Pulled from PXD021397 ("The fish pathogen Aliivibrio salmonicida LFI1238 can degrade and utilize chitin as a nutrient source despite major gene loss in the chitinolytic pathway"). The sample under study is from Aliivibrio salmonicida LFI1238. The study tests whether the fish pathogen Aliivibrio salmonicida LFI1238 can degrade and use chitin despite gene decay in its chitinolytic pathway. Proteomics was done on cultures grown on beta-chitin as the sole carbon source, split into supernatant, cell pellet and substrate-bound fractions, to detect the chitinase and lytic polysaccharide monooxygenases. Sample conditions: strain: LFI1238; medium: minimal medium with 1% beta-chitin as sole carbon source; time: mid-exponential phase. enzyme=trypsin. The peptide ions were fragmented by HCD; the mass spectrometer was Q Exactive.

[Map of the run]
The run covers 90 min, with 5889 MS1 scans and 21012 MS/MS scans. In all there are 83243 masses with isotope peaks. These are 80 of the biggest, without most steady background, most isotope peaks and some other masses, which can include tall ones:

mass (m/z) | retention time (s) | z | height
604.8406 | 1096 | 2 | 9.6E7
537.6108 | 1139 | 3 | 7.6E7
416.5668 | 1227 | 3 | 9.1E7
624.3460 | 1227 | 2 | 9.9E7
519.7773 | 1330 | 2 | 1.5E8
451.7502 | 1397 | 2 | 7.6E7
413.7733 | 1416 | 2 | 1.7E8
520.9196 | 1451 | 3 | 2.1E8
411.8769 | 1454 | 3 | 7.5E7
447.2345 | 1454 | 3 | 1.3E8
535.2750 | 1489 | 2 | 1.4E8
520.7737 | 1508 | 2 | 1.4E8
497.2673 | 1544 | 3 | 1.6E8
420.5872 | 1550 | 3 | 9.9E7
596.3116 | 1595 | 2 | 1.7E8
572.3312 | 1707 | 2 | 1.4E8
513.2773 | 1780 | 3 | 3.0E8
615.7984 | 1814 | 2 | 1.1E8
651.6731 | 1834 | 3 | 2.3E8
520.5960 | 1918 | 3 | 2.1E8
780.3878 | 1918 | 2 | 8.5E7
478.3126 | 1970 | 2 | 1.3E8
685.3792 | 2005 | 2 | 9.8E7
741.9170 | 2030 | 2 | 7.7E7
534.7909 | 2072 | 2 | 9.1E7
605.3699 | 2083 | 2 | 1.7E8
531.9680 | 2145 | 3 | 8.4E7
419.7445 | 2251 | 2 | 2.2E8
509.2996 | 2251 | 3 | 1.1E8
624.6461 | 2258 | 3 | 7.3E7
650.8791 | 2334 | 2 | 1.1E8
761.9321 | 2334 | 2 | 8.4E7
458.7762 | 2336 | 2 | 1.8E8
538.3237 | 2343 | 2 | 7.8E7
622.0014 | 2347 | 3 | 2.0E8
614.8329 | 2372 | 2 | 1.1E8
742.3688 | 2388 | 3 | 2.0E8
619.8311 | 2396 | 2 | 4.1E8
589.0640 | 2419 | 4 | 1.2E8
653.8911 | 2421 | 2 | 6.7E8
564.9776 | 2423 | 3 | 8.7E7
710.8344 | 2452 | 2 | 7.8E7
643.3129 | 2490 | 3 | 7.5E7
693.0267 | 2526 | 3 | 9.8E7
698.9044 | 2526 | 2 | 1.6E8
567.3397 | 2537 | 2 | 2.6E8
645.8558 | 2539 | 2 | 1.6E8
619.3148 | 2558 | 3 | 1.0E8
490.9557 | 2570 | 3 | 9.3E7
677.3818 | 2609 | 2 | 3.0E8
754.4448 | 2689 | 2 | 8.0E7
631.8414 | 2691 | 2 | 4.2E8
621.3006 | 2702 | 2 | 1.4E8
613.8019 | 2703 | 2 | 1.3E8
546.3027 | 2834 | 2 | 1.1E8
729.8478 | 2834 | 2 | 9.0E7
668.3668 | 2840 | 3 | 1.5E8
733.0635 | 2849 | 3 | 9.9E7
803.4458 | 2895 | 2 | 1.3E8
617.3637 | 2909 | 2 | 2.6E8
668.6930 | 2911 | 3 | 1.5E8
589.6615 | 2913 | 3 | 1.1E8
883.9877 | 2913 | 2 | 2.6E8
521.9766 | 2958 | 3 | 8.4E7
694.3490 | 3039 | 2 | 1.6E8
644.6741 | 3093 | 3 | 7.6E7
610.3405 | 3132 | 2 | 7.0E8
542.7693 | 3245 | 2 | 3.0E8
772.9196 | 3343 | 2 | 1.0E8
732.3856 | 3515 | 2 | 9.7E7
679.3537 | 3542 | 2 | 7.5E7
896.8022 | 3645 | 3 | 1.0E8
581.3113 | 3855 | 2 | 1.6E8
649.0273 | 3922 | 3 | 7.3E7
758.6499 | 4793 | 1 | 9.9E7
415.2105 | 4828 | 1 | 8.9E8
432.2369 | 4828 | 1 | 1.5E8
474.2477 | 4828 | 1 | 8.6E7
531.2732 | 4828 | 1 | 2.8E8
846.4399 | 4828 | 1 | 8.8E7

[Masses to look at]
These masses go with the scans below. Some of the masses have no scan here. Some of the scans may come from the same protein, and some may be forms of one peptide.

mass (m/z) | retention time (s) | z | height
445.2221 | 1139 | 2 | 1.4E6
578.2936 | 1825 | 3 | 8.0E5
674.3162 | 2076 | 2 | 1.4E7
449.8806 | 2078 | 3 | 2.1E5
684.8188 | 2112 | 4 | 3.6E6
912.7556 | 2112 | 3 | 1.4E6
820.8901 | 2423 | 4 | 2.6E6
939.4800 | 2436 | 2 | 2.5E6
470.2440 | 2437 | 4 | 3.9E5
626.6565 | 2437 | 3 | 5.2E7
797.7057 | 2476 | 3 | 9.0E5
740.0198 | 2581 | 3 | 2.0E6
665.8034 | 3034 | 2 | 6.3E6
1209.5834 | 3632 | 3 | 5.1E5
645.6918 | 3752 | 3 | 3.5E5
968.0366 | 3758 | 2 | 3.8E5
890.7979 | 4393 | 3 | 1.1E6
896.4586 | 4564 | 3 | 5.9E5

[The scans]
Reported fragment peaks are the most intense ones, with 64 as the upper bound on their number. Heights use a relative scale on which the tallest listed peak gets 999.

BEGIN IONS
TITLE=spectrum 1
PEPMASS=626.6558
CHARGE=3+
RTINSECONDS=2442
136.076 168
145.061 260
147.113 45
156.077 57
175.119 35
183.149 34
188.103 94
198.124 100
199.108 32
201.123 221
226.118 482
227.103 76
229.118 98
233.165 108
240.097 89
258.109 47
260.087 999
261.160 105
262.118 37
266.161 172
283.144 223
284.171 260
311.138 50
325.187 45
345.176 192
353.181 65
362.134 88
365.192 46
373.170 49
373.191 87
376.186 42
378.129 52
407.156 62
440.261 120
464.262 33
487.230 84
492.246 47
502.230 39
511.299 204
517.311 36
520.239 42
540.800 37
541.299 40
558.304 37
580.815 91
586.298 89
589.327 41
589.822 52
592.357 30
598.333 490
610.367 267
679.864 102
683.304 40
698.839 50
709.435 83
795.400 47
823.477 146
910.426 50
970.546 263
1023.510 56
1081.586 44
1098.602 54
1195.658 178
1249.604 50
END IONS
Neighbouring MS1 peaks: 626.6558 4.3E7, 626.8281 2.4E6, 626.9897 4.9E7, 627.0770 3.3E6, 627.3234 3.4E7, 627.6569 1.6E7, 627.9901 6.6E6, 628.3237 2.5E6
Peak identities:
147.113,y1
284.171,y2
440.261,y4
511.299,y5
610.367,y6
709.435,y7
823.477,y8
970.546,y9
1098.602,y10
1195.658,y11
598.333,y11^2
679.864,y12^2
145.061,b2
260.087,b3
373.170,b4
520.239,b5
683.304,b6
266.161,y2-H2O
1081.586,y10-NH3
589.822,y11-NH3^2
502.230,b5-H2O
345.176,a4
492.246,a5
198.124,int(PQ-CO)
201.123,int(DI-CO)
226.118,int(PQ)
229.118,int(DI)
233.165,int(IF-CO)
261.160,int(IF)
262.118,int(FN)
283.144,int(FY-CO)
311.138,int(FY)
365.192,int(AGVH)
376.186,int(DIF)
487.230,int(PQFN)
586.298,int(PQFNV)
136.076,immonium Y
What it could be: {"SGDIFYPQFNVVAGVHK": "99%"}
Source protein: Membrane protein, putative phage protein (VSAL_I1921, B6EGM6)
Probably co-isolated: EQIIFPEIDYDKVDR (3+, m/z 627.32): y1 175.119, b2 258.109, y4 517.311, y6 795.400, y7 910.426, y8 1023.510, y10 1249.604

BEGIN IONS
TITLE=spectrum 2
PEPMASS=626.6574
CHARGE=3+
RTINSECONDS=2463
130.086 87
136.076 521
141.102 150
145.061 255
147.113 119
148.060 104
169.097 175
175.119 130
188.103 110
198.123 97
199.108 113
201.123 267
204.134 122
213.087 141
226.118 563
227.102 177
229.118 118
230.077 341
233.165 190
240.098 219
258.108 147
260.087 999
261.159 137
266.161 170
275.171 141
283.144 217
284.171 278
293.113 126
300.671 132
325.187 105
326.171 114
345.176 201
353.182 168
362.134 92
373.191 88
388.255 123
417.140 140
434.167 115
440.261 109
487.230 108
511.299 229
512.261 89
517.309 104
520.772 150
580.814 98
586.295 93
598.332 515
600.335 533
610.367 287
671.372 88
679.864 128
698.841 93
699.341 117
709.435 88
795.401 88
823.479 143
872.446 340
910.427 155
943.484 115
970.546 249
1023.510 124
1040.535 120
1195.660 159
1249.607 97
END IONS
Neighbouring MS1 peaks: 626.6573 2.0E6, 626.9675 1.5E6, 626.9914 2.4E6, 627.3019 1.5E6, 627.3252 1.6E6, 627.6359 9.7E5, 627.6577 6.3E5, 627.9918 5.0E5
Same precursor as scan 1 and at about the same time. Shared peaks include scan 1's y5, y6, y7, y8, y9, y11, y11^2 and y12^2.
Peak identities:
147.113,y1
284.171,y2
440.261,y4
511.299,y5
610.367,y6
709.435,y7
823.479,y8
970.546,y9
1195.660,y11
598.332,y11^2
679.864,y12^2
145.061,b2
260.087,b3
130.086,y1-NH3
266.161,y2-H2O
487.230,int(PQFN)
586.295,int(PQFNV)
136.076,immonium Y
What it could be: {"SGDIFYPQFNVVAGVHK": "99%"}
Source protein: Membrane protein, putative phage protein (VSAL_I1921, B6EGM6)
Probably co-isolated: EQIIFPEIDYDKVDR (3+, m/z 627.32): y1 175.119, b2 258.108, y4 517.309, y6 795.401, y7 910.427, y8 1023.510, y10 1249.607

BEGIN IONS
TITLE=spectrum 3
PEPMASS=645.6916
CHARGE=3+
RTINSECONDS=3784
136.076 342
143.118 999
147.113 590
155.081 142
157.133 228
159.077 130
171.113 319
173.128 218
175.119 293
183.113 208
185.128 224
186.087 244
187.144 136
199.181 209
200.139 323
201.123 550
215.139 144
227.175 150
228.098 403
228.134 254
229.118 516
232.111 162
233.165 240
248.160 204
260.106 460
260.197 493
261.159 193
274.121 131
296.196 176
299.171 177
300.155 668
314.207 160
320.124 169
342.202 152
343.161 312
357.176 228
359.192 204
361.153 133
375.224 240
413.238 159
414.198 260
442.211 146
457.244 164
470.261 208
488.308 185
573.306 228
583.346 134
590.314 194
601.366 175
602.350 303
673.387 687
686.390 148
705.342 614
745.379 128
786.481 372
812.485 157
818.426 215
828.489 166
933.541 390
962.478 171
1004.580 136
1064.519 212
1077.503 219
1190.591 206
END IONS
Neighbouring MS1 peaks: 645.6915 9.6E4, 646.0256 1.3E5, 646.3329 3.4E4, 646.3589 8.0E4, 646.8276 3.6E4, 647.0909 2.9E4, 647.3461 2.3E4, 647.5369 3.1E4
Peak identities:
147.113,y1
260.197,y2
375.224,y3
488.308,y4
602.350,y5
673.387,y6
933.541,y8
1004.580,y9
260.106,b2
573.306,b5
686.390,b6
442.211,b4-H2O
232.111,a2
296.196,int(LSL-H2O)
299.171,int(LAN)
314.207,int(LSL)
342.202,int(IDI)
343.161,int(NID)
359.192,int(ISGT)
361.153,int(C[+57.0215]LS)
414.198,int(ANID)
What it could be: {"VC[+57.0215]LSLISGTAFLANIDIK": "99%"}
Source protein: Membrane protein, putative phage protein (VSAL_I1921, B6EGM6)

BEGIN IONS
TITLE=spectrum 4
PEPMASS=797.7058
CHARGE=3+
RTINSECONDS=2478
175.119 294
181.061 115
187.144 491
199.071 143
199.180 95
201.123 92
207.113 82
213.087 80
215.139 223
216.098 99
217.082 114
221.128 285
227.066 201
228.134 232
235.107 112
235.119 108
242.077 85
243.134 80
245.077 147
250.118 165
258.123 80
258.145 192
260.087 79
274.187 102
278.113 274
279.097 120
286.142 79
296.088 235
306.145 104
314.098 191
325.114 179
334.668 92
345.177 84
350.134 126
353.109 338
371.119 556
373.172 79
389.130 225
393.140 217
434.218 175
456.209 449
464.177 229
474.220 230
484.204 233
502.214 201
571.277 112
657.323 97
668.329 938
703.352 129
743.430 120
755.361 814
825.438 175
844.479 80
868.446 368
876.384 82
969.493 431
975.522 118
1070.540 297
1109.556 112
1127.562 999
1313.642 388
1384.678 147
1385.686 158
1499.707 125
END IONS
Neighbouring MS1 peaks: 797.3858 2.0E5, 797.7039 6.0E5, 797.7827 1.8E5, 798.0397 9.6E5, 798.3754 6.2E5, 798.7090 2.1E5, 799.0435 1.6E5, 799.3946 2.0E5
Peak identities:
175.119,y1
274.187,y2
434.218,y3
571.277,y4
286.142,y4^2
668.329,y5
334.668,y5^2
755.361,y6
868.446,y7
969.493,y8
1070.540,y9
1127.562,y10
1313.642,y11
657.323,y11^2
1384.678,y12
1499.707,y13
245.077,b2
389.130,b4
502.214,b5
1109.556,y10-H2O
227.066,b2-H2O
314.098,b3-H2O
371.119,b4-H2O
484.204,b5-H2O
217.082,a2
474.220,a5
187.144,int(TL-CO)
201.123,int(LS)
215.139,int(TL)
228.134,int(IN)
235.119,int(PH)
242.077,int(DSG-H2O)
250.118,int(NY-CO)
258.123,int(AW)
258.145,int(SGI)
260.087,int(DSG)
278.113,int(NY)
279.097,int(YD)
350.134,int(YDA)
373.172,int(DSGI)
393.140,int(NYD)
464.177,int(NYDA)
1385.686,y12 iso1
What it could be: {"EDSGIINYDAWGTTLSPHC[+57.0215]VR": "99%"}
Source protein: Membrane protein, putative phage protein (VSAL_I1921, B6EGM6)

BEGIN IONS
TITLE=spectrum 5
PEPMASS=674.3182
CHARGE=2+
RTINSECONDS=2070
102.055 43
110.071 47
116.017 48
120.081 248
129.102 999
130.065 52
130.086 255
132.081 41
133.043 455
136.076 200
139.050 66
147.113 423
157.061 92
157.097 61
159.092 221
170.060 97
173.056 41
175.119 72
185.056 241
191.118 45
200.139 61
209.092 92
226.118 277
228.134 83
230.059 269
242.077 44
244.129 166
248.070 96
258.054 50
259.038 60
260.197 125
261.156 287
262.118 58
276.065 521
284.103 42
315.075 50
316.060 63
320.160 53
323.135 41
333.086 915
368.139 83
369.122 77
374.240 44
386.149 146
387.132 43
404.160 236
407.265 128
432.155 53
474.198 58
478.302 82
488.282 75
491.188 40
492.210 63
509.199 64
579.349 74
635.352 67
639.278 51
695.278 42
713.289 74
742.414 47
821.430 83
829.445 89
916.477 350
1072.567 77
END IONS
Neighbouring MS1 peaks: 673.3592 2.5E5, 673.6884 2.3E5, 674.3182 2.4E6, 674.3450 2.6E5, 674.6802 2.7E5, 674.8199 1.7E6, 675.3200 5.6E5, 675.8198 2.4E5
Peak identities:
147.113,y1
260.197,y2
407.265,y3
478.302,y4
579.349,y5
742.414,y6
829.445,y7
916.477,y8
1072.567,y10
276.065,b2
333.086,b3
432.155,b4
129.102,y1-H2O
130.086,y1-NH3
258.054,b2-H2O
315.075,b3-H2O
133.043,a1
248.070,a2
404.160,a4
157.097,int(GV)
173.056,int(DG)
226.118,int(GVS-H2O)
244.129,int(GVS)
320.160,int(TAF)
120.081,immonium F
136.076,immonium Y
What it could be: {"C[+57.0215]DGVSSYTAFIK": "99%"}
Source protein: Membrane protein, putative phage protein (VSAL_I1921, B6EGM6)

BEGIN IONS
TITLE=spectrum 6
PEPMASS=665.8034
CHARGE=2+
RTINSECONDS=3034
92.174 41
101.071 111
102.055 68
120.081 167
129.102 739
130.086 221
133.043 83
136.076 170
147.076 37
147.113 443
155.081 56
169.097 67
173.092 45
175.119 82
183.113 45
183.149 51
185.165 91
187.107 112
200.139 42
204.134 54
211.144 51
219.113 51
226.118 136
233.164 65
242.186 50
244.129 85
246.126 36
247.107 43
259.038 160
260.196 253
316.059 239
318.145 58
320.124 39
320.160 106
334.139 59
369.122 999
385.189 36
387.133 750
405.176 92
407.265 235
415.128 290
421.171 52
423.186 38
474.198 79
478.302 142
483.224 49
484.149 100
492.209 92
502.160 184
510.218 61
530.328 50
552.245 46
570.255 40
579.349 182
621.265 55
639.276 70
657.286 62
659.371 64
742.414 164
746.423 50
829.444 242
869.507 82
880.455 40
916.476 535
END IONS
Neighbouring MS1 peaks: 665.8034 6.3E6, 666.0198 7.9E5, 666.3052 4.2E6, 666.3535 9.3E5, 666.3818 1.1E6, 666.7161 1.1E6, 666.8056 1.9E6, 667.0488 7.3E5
Compared with scan 5, the neutral mass is about 17.03 Da lighter. Recurring here: that scan's y1, y2, y3, y4, y5, y6, y7 and y8. Shifted by that mass: scan 5's b2 to 259.038, b3 to 316.059, b4 to 415.128.
Peak identities:
147.113,y1
260.196,y2
407.265,y3
478.302,y4
579.349,y5
742.414,y6
829.444,y7
916.476,y8
259.038,b2
316.059,b3
415.128,b4
502.160,b5
129.102,y1-H2O
130.086,y1-NH3
242.186,y2-H2O
484.149,b5-H2O
387.133,a4
657.286,precursor-NH3^2
155.081,int(TA-H2O)
169.097,int(VS-H2O)
173.092,int(TA)
187.107,int(VS)
219.113,int(AF)
226.118,int(GVS-H2O)
244.129,int(GVS)
320.160,int(TAF)
423.186,int(SYTA)
483.224,int(YTAF)
120.081,immonium F
136.076,immonium Y
What it could be: {"C[+39.9949]DGVSSYTAFIK": "75%", "something else": "25%"}
Source protein: Membrane protein, putative phage protein (VSAL_I1921, B6EGM6), if the peptide is right

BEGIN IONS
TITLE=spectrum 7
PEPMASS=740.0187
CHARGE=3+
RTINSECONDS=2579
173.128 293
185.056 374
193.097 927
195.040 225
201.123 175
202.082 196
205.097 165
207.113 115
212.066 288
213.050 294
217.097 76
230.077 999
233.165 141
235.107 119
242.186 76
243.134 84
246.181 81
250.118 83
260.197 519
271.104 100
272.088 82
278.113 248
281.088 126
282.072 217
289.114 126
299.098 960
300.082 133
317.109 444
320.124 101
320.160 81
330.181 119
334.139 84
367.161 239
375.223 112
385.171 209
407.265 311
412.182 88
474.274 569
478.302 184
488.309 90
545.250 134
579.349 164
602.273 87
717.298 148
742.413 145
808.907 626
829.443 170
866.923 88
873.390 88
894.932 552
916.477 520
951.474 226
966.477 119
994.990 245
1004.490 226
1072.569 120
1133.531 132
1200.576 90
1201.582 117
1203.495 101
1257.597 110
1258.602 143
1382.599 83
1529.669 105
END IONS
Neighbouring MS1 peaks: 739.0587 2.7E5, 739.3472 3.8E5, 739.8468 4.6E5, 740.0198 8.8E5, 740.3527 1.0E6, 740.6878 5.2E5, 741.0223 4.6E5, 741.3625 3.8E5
Relative to scan 5, the neutral mass is about 870.41 Da heavier. Shared peaks include scan 5's y2, y3, y4, y5, y6, y7, y8 and y10. Moved by the same mass: scan 5's b3 to 1203.495 (b11 here).
Peak identities:
260.197,y2
407.265,y3
478.302,y4
579.349,y5
742.413,y6
829.443,y7
916.477,y8
1072.569,y10
808.907,y14^2
894.932,y16^2
951.474,y17^2
994.990,y18^2
230.077,b2
317.109,b3
1203.495,b11
242.186,y2-H2O
212.066,b2-H2O
213.050,b2-NH3
299.098,b3-H2O
300.082,b3-NH3
412.182,b4-H2O
202.082,a2
289.114,a3
173.128,int(SL-CO)
201.123,int(SL)
320.160,int(TAF)
545.250,int(DIRC[+57.0215])
What it could be: {"DNSLGDIRC[+57.0215]DGVSSYTAFIK": "99%"}
Source protein: Membrane protein, putative phage protein (VSAL_I1921, B6EGM6)

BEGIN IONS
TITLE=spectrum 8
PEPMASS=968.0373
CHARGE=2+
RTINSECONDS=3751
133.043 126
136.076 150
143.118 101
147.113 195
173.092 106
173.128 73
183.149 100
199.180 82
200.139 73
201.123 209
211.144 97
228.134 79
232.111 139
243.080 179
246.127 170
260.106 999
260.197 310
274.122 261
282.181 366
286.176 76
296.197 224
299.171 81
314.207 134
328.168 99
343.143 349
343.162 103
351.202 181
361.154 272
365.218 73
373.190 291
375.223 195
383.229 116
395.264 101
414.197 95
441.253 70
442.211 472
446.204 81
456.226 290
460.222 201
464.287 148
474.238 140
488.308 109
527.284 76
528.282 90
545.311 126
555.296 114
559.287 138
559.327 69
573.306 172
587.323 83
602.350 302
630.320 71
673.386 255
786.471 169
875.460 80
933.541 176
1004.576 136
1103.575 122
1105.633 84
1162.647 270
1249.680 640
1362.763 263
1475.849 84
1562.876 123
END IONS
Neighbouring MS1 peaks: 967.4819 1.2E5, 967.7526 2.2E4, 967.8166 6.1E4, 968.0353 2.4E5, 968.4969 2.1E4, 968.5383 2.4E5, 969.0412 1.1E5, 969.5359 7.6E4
The same neutral mass as scan 3, at another charge. Recurring here: scan 3's y1, y2, y3, y4, y5, y6, y8 and y9.
Peak identities:
147.113,y1
260.197,y2
375.223,y3
488.308,y4
602.350,y5
673.386,y6
786.471,y7
933.541,y8
1004.576,y9
1105.633,y10
1162.647,y11
1249.680,y12
1362.763,y13
1475.849,y14
1562.876,y15
260.106,b2
373.190,b3
460.222,b4
573.306,b5
442.211,b4-H2O
555.296,b5-H2O
232.111,a2
545.311,a5
173.092,int(TA)
173.128,int(LS-CO)
200.139,int(NI-CO)
201.123,int(LS)
228.134,int(NI)
246.127,int(C[+57.0215]L-CO)
274.122,int(C[+57.0215]L)
296.197,int(LSL-H2O)
299.171,int(LAN)
314.207,int(LSL)
343.143,int(C[+57.0215]LS-H2O)
343.162,int(NID)
361.154,int(C[+57.0215]LS)
414.197,int(ANID)
474.238,int(C[+57.0215]LSL)
133.043,immonium C(cam)
What it could be: {"VC[+57.0215]LSLISGTAFLANIDIK": "99%"}
Source protein: Membrane protein, putative phage protein (VSAL_I1921, B6EGM6)

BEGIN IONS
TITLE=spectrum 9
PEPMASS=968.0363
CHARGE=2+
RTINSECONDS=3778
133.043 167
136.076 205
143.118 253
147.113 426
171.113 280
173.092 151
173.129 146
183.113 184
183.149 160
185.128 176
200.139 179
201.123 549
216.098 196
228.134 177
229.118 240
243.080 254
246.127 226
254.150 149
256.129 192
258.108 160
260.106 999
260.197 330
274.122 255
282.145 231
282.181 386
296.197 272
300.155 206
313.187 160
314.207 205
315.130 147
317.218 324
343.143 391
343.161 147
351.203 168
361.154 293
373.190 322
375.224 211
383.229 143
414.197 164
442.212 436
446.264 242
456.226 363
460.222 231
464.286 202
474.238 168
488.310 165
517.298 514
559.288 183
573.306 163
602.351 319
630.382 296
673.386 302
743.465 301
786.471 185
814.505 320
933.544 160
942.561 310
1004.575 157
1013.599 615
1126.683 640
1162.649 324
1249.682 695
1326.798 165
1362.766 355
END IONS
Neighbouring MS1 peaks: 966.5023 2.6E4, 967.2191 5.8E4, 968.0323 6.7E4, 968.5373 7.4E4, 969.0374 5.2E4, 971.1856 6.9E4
The same precursor as scan 8 and at about the same time. Shared peaks include scan 8's y5, y6, y7, y8, y9, y11, y12 and y13.
Peak identities:
147.113,y1
260.197,y2
375.224,y3
488.310,y4
602.351,y5
673.386,y6
786.471,y7
933.544,y8
1004.575,y9
1162.649,y11
1249.682,y12
1362.766,y13
260.106,b2
373.190,b3
460.222,b4
573.306,b5
442.212,b4-H2O
296.197,int(LSL-H2O)
314.207,int(LSL)
343.143,int(C[+57.0215]LS-H2O)
343.161,int(NID)
361.154,int(C[+57.0215]LS)
414.197,int(ANID)
474.238,int(C[+57.0215]LSL)
133.043,immonium C(cam)
What it could be: {"VC[+57.0215]LSLISGTAFLANIDIK": "99%"}
Source protein: Membrane protein, putative phage protein (VSAL_I1921, B6EGM6)

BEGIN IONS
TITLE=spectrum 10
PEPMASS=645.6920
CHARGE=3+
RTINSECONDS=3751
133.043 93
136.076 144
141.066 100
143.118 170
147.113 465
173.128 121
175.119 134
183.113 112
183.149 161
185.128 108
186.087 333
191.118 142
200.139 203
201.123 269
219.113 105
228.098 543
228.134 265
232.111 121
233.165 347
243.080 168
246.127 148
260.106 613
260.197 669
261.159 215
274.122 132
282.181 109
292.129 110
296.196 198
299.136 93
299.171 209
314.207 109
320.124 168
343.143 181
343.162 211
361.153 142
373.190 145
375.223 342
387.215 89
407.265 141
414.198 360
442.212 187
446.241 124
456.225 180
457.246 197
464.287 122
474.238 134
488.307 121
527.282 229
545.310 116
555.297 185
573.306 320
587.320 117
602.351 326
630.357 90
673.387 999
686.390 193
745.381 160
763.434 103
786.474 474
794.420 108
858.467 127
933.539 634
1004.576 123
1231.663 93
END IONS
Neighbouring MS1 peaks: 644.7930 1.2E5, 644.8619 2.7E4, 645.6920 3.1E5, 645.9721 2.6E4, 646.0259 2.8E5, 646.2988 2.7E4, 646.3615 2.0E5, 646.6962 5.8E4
The same precursor as scan 3. The peaks in common include scan 3's y1, y2, y3, y4, y5, y6, y8 and y9.
Peak identities:
147.113,y1
260.197,y2
375.223,y3
488.307,y4
602.351,y5
673.387,y6
786.474,y7
933.539,y8
1004.576,y9
260.106,b2
373.190,b3
573.306,b5
686.390,b6
1231.663,y12-H2O
442.212,b4-H2O
555.297,b5-H2O
232.111,a2
545.310,a5
173.128,int(LS-CO)
183.113,int(LS-H2O)
185.128,int(LA)
186.087,int(AN)
191.118,int(AF-CO)
200.139,int(NI-CO)
201.123,int(LS)
219.113,int(AF)
228.134,int(NI)
233.165,int(FL-CO)
246.127,int(C[+57.0215]L-CO)
261.159,int(FL)
274.122,int(C[+57.0215]L)
296.196,int(LSL-H2O)
299.171,int(LAN)
314.207,int(LSL)
343.143,int(C[+57.0215]LS-H2O)
343.162,int(NID)
361.153,int(C[+57.0215]LS)
414.198,int(ANID)
446.241,int(FLAN)
474.238,int(C[+57.0215]LSL)
133.043,immonium C(cam)
What it could be: {"VC[+57.0215]LSLISGTAFLANIDIK": "99%"}
Source protein: Membrane protein, putative phage protein (VSAL_I1921, B6EGM6)

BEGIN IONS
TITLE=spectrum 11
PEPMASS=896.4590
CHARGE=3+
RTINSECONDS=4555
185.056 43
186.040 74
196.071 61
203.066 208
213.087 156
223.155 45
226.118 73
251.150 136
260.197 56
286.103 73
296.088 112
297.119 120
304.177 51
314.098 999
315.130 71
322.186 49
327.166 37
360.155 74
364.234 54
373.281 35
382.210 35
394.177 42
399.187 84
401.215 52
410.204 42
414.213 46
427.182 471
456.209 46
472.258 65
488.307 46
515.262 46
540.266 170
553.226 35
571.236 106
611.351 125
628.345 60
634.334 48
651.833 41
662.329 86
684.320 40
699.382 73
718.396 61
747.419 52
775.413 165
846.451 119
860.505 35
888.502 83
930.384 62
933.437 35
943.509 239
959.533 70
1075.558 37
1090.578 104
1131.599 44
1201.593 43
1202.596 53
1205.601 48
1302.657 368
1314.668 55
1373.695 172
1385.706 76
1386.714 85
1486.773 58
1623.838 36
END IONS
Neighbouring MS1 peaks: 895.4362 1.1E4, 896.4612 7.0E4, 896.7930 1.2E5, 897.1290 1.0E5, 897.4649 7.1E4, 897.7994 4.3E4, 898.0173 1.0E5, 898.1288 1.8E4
Peak identities: nothing assigned
What it could be: unidentified

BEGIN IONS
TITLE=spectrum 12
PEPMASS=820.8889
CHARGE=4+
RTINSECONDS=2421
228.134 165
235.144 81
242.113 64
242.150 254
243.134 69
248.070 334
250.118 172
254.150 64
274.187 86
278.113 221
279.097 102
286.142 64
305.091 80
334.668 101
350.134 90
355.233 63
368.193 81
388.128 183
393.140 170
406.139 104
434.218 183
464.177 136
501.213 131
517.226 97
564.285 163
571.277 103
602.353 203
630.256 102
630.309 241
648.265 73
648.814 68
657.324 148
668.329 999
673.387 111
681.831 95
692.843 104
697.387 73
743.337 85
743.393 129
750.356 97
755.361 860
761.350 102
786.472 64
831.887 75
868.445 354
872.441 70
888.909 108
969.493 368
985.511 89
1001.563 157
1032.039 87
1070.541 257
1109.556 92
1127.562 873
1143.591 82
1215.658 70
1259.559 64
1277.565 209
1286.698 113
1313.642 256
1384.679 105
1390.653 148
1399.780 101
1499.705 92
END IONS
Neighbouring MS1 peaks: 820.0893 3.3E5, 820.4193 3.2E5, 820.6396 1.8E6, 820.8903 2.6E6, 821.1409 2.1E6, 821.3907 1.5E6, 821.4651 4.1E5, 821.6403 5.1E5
Peak identities:
274.187,y2
434.218,y3
571.277,y4
286.142,y4^2
668.329,y5
334.668,y5^2
755.361,y6
868.445,y7
969.493,y8
1070.541,y9
1127.562,y10
564.285,y10^2
1313.642,y11
657.324,y11^2
1384.679,y12
692.843,y12^2
1499.705,y13
750.356,y13^2
831.887,y14^2
888.909,y15^2
248.070,b2
305.091,b3
406.139,b4
648.265,b6
761.350,b7
1277.565,b12
1390.653,b13
1109.556,y10-H2O
648.814,y11-NH3^2
388.128,b4-H2O
501.213,b5-H2O
630.256,b6-H2O
743.337,b7-H2O
1259.559,b12-H2O
228.134,int(IN)
243.134,int(IE)
250.118,int(NY-CO)
278.113,int(NY)
279.097,int(YD)
350.134,int(YDA)
393.140,int(NYD)
464.177,int(NYDA)
What it could be: {"SC[+57.0215]GTIEIKEDSGIINYDAWGTTLSPHC[+57.0215]VR as its M+1 isotope": "95%"}
Source protein: Membrane protein, putative phage protein (VSAL_I1921, B6EGM6)

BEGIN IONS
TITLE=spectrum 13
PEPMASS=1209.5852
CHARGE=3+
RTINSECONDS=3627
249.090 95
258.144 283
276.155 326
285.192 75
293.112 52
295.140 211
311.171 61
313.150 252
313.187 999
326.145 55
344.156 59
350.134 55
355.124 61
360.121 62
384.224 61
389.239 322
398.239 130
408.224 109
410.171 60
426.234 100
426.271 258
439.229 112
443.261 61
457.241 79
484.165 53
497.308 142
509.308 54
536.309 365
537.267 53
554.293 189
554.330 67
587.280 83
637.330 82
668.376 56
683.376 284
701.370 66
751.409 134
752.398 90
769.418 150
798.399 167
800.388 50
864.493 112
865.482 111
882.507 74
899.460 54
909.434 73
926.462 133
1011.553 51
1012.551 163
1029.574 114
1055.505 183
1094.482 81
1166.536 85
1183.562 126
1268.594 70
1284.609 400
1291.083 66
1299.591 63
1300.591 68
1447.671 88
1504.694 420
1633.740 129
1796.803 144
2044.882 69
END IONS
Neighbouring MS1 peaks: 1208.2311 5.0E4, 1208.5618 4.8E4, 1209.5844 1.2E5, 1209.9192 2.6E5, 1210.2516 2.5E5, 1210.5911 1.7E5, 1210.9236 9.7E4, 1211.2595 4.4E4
Peak identities:
276.155,y2
389.239,y3
536.309,y4
683.376,y5
798.399,y6
926.462,y7
1055.505,y8
1183.562,y9
1284.609,y10
1447.671,y11
1504.694,y12
1633.740,y13
1796.803,y14
2044.882,y16
1299.591,y21^2
313.187,b3
426.271,b4
497.308,b5
554.330,b6
668.376,b7
769.418,b8
882.507,b9
1029.574,b10
258.144,y2-H2O
909.434,y7-NH3
1166.536,y9-NH3
1291.083,y21-NH3^2
751.409,b8-H2O
752.398,b8-NH3
864.493,b9-H2O
865.482,b9-NH3
1011.553,b10-H2O
1012.551,b10-NH3
285.192,a3
249.090,int(TM[+15.9949])
293.112,int(YE)
295.140,int(PNT-H2O)
313.150,int(PNT)
344.156,int(AGNT)
350.134,int(YEG)
410.171,int(DFF)
426.234,int(PNTL)
457.241,int(NTLQ)
537.267,int(FFIE)
554.293,int(PNTLQ)
What it could be: {"NVVIAGNTLFPNTLQTM[+15.9949]YEGYTQEQDFFIEK": "99%"}
Source protein: Membrane protein, putative phage protein (VSAL_I1921, B6EGM6)

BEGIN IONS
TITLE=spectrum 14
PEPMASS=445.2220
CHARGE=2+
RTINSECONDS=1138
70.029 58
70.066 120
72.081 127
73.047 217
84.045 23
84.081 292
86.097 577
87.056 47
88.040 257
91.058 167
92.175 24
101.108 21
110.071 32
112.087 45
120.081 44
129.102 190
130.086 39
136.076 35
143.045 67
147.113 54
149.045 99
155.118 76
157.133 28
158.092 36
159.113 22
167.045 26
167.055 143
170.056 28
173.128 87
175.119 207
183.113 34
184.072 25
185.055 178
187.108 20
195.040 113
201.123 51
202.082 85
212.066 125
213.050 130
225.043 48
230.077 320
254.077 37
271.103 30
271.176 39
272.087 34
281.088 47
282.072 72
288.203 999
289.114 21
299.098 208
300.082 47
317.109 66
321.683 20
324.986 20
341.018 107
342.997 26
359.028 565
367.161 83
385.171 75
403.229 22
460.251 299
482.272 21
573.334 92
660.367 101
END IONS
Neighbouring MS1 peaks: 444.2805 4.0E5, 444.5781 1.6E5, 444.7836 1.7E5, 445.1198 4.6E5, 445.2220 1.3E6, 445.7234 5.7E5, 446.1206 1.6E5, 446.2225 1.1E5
Peak identities:
175.119,y1
288.203,y2
403.229,y3
460.251,y4
573.334,y5
660.367,y6
230.077,b2
317.109,b3
158.092,y1-NH3
271.176,y2-NH3
321.683,y6-H2O^2
212.066,b2-H2O
213.050,b2-NH3
299.098,b3-H2O
300.082,b3-NH3
88.040,a1
202.082,a2
289.114,a3
173.128,int(SL-CO)
183.113,int(SL-H2O)
201.123,int(SL)
86.097,immonium L/I
87.056,immonium N
112.087,immonium R-NH3
What it could be: {"DNSLGDIR": "99%"}
Source protein: Membrane protein, putative phage protein (VSAL_I1921, B6EGM6)

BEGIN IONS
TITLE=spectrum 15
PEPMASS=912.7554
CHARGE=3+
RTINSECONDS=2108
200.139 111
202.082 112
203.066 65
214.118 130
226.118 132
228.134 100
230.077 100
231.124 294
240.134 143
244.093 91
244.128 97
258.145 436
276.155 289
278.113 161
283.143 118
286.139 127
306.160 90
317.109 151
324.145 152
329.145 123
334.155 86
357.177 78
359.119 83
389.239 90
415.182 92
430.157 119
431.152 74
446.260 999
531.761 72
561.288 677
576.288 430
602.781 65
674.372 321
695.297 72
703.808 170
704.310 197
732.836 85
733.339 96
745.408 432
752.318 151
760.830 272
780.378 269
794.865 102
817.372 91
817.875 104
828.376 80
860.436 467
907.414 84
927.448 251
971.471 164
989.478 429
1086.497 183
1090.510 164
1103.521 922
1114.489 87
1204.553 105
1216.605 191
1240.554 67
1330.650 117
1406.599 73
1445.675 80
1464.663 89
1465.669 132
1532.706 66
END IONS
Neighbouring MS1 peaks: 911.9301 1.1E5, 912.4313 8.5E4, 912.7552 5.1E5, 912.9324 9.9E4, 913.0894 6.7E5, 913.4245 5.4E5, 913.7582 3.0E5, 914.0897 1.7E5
Peak identities:
276.155,y2
389.239,y3
446.260,y4
561.288,y5
674.372,y6
745.408,y7
860.436,y8
989.478,y9
1103.521,y10
1216.605,y11
1330.650,y12
1445.675,y13
1532.706,y14
214.118,b2
329.145,b3
780.378,b6
927.448,b7
1090.510,b8
1204.553,b9
602.781,b9^2
1406.599,b11
703.808,b11^2
760.830,b12^2
817.372,b13^2
258.145,y2-H2O
971.471,y9-H2O
1086.497,y10-NH3
576.288,b5-H2O
695.297,b11-NH3^2
752.318,b12-NH3^2
200.139,int(NL-CO)
202.082,int(NS)
203.066,int(SD)
228.134,int(NL)
230.077,int(ND)
244.093,int(NE)
244.128,int(DK)
278.113,int(YN)
286.139,int(IDG)
306.160,int(WF-CO)
317.109,int(NSD)
324.145,int(HW)
334.155,int(WF)
357.177,int(LNE)
359.119,int(NED)
415.182,int(DAID)
430.157,int(NEDA)
431.152,int(NSDN)
704.310,b11^2 iso1
817.875,b13^2 iso1
What it could be: {"VNDKHWFYNSDNLNEDAIDGLEK": "99%"}
Source protein: Membrane protein, putative phage protein (VSAL_I1921, B6EGM6)

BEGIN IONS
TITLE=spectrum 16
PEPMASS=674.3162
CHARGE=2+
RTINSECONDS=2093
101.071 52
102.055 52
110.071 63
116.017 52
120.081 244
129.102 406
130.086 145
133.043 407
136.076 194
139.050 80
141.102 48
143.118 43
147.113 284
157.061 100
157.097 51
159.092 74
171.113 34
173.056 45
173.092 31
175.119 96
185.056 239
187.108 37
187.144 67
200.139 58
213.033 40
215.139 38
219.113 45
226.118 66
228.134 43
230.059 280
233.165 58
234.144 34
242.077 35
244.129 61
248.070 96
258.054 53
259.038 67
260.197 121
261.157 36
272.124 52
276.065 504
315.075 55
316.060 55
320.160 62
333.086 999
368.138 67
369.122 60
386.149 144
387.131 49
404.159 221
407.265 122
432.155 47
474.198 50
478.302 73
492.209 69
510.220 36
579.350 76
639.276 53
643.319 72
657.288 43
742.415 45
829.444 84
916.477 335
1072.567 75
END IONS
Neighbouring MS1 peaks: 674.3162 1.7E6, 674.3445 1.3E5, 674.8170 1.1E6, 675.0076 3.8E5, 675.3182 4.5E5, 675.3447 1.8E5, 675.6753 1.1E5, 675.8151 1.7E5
The same precursor as scan 5 and at about the same time. Recurring here: scan 5's y2, y3, y4, y5, y6, y7, y8 and y10.
Peak identities:
147.113,y1
260.197,y2
407.265,y3
478.302,y4
579.350,y5
742.415,y6
829.444,y7
916.477,y8
1072.567,y10
276.065,b2
333.086,b3
432.155,b4
129.102,y1-H2O
130.086,y1-NH3
258.054,b2-H2O
315.075,b3-H2O
133.043,a1
248.070,a2
404.159,a4
157.097,int(GV)
173.056,int(DG)
173.092,int(TA)
187.108,int(VS)
219.113,int(AF)
226.118,int(GVS-H2O)
233.165,int(FI-CO)
244.129,int(GVS)
261.157,int(FI)
272.124,int(DGV)
320.160,int(TAF)
120.081,immonium F
136.076,immonium Y
What it could be: {"C[+57.0215]DGVSSYTAFIK": "99%"}
Source protein: Membrane protein, putative phage protein (VSAL_I1921, B6EGM6)

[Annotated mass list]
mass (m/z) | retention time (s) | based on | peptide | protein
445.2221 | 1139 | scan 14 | DNSLGDIR | Membrane protein, putative phage protein (B6EGM6)
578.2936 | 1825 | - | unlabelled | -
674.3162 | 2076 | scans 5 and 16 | C[+57.0215]DGVSSYTAFIK | Membrane protein, putative phage protein (B6EGM6)
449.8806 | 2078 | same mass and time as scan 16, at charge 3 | C[+57.0215]DGVSSYTAFIK | Membrane protein, putative phage protein (B6EGM6)
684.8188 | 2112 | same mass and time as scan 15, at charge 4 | VNDKHWFYNSDNLNEDAIDGLEK | Membrane protein, putative phage protein (B6EGM6)
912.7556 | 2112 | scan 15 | VNDKHWFYNSDNLNEDAIDGLEK | Membrane protein, putative phage protein (B6EGM6)
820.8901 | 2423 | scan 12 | SC[+57.0215]GTIEIKEDSGIINYDAWGTTLSPHC[+57.0215]VR as its M+1 isotope | Membrane protein, putative phage protein (B6EGM6)
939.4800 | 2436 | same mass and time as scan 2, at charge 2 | SGDIFYPQFNVVAGVHK | Membrane protein, putative phage protein (B6EGM6)
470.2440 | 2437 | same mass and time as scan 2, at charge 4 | SGDIFYPQFNVVAGVHK | Membrane protein, putative phage protein (B6EGM6)
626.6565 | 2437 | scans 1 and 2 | SGDIFYPQFNVVAGVHK | Membrane protein, putative phage protein (B6EGM6)
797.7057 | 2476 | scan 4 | EDSGIINYDAWGTTLSPHC[+57.0215]VR | Membrane protein, putative phage protein (B6EGM6)
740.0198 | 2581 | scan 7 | DNSLGDIRC[+57.0215]DGVSSYTAFIK | Membrane protein, putative phage protein (B6EGM6)
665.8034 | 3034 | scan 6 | C[+39.9949]DGVSSYTAFIK (uncertain) | Membrane protein, putative phage protein (B6EGM6), if the peptide is right
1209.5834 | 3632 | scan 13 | NVVIAGNTLFPNTLQTM[+15.9949]YEGYTQEQDFFIEK | Membrane protein, putative phage protein (B6EGM6)
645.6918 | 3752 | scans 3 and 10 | VC[+57.0215]LSLISGTAFLANIDIK | Membrane protein, putative phage protein (B6EGM6)
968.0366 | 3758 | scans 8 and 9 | VC[+57.0215]LSLISGTAFLANIDIK | Membrane protein, putative phage protein (B6EGM6)
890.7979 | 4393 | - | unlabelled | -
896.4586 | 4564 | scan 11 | unlabelled | -

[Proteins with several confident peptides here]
- Scans 1, 2, 3, 4, 5, 7, 8, 9, 10, 12, 13, 14, 15 and 16: 9 peptides of Membrane protein, putative phage protein (VSAL_I1921, B6EGM6). These scans cover residues 144-174, 184-226, 236-253 and 274-319 of its 321 residues. Scan 6 may belong here too.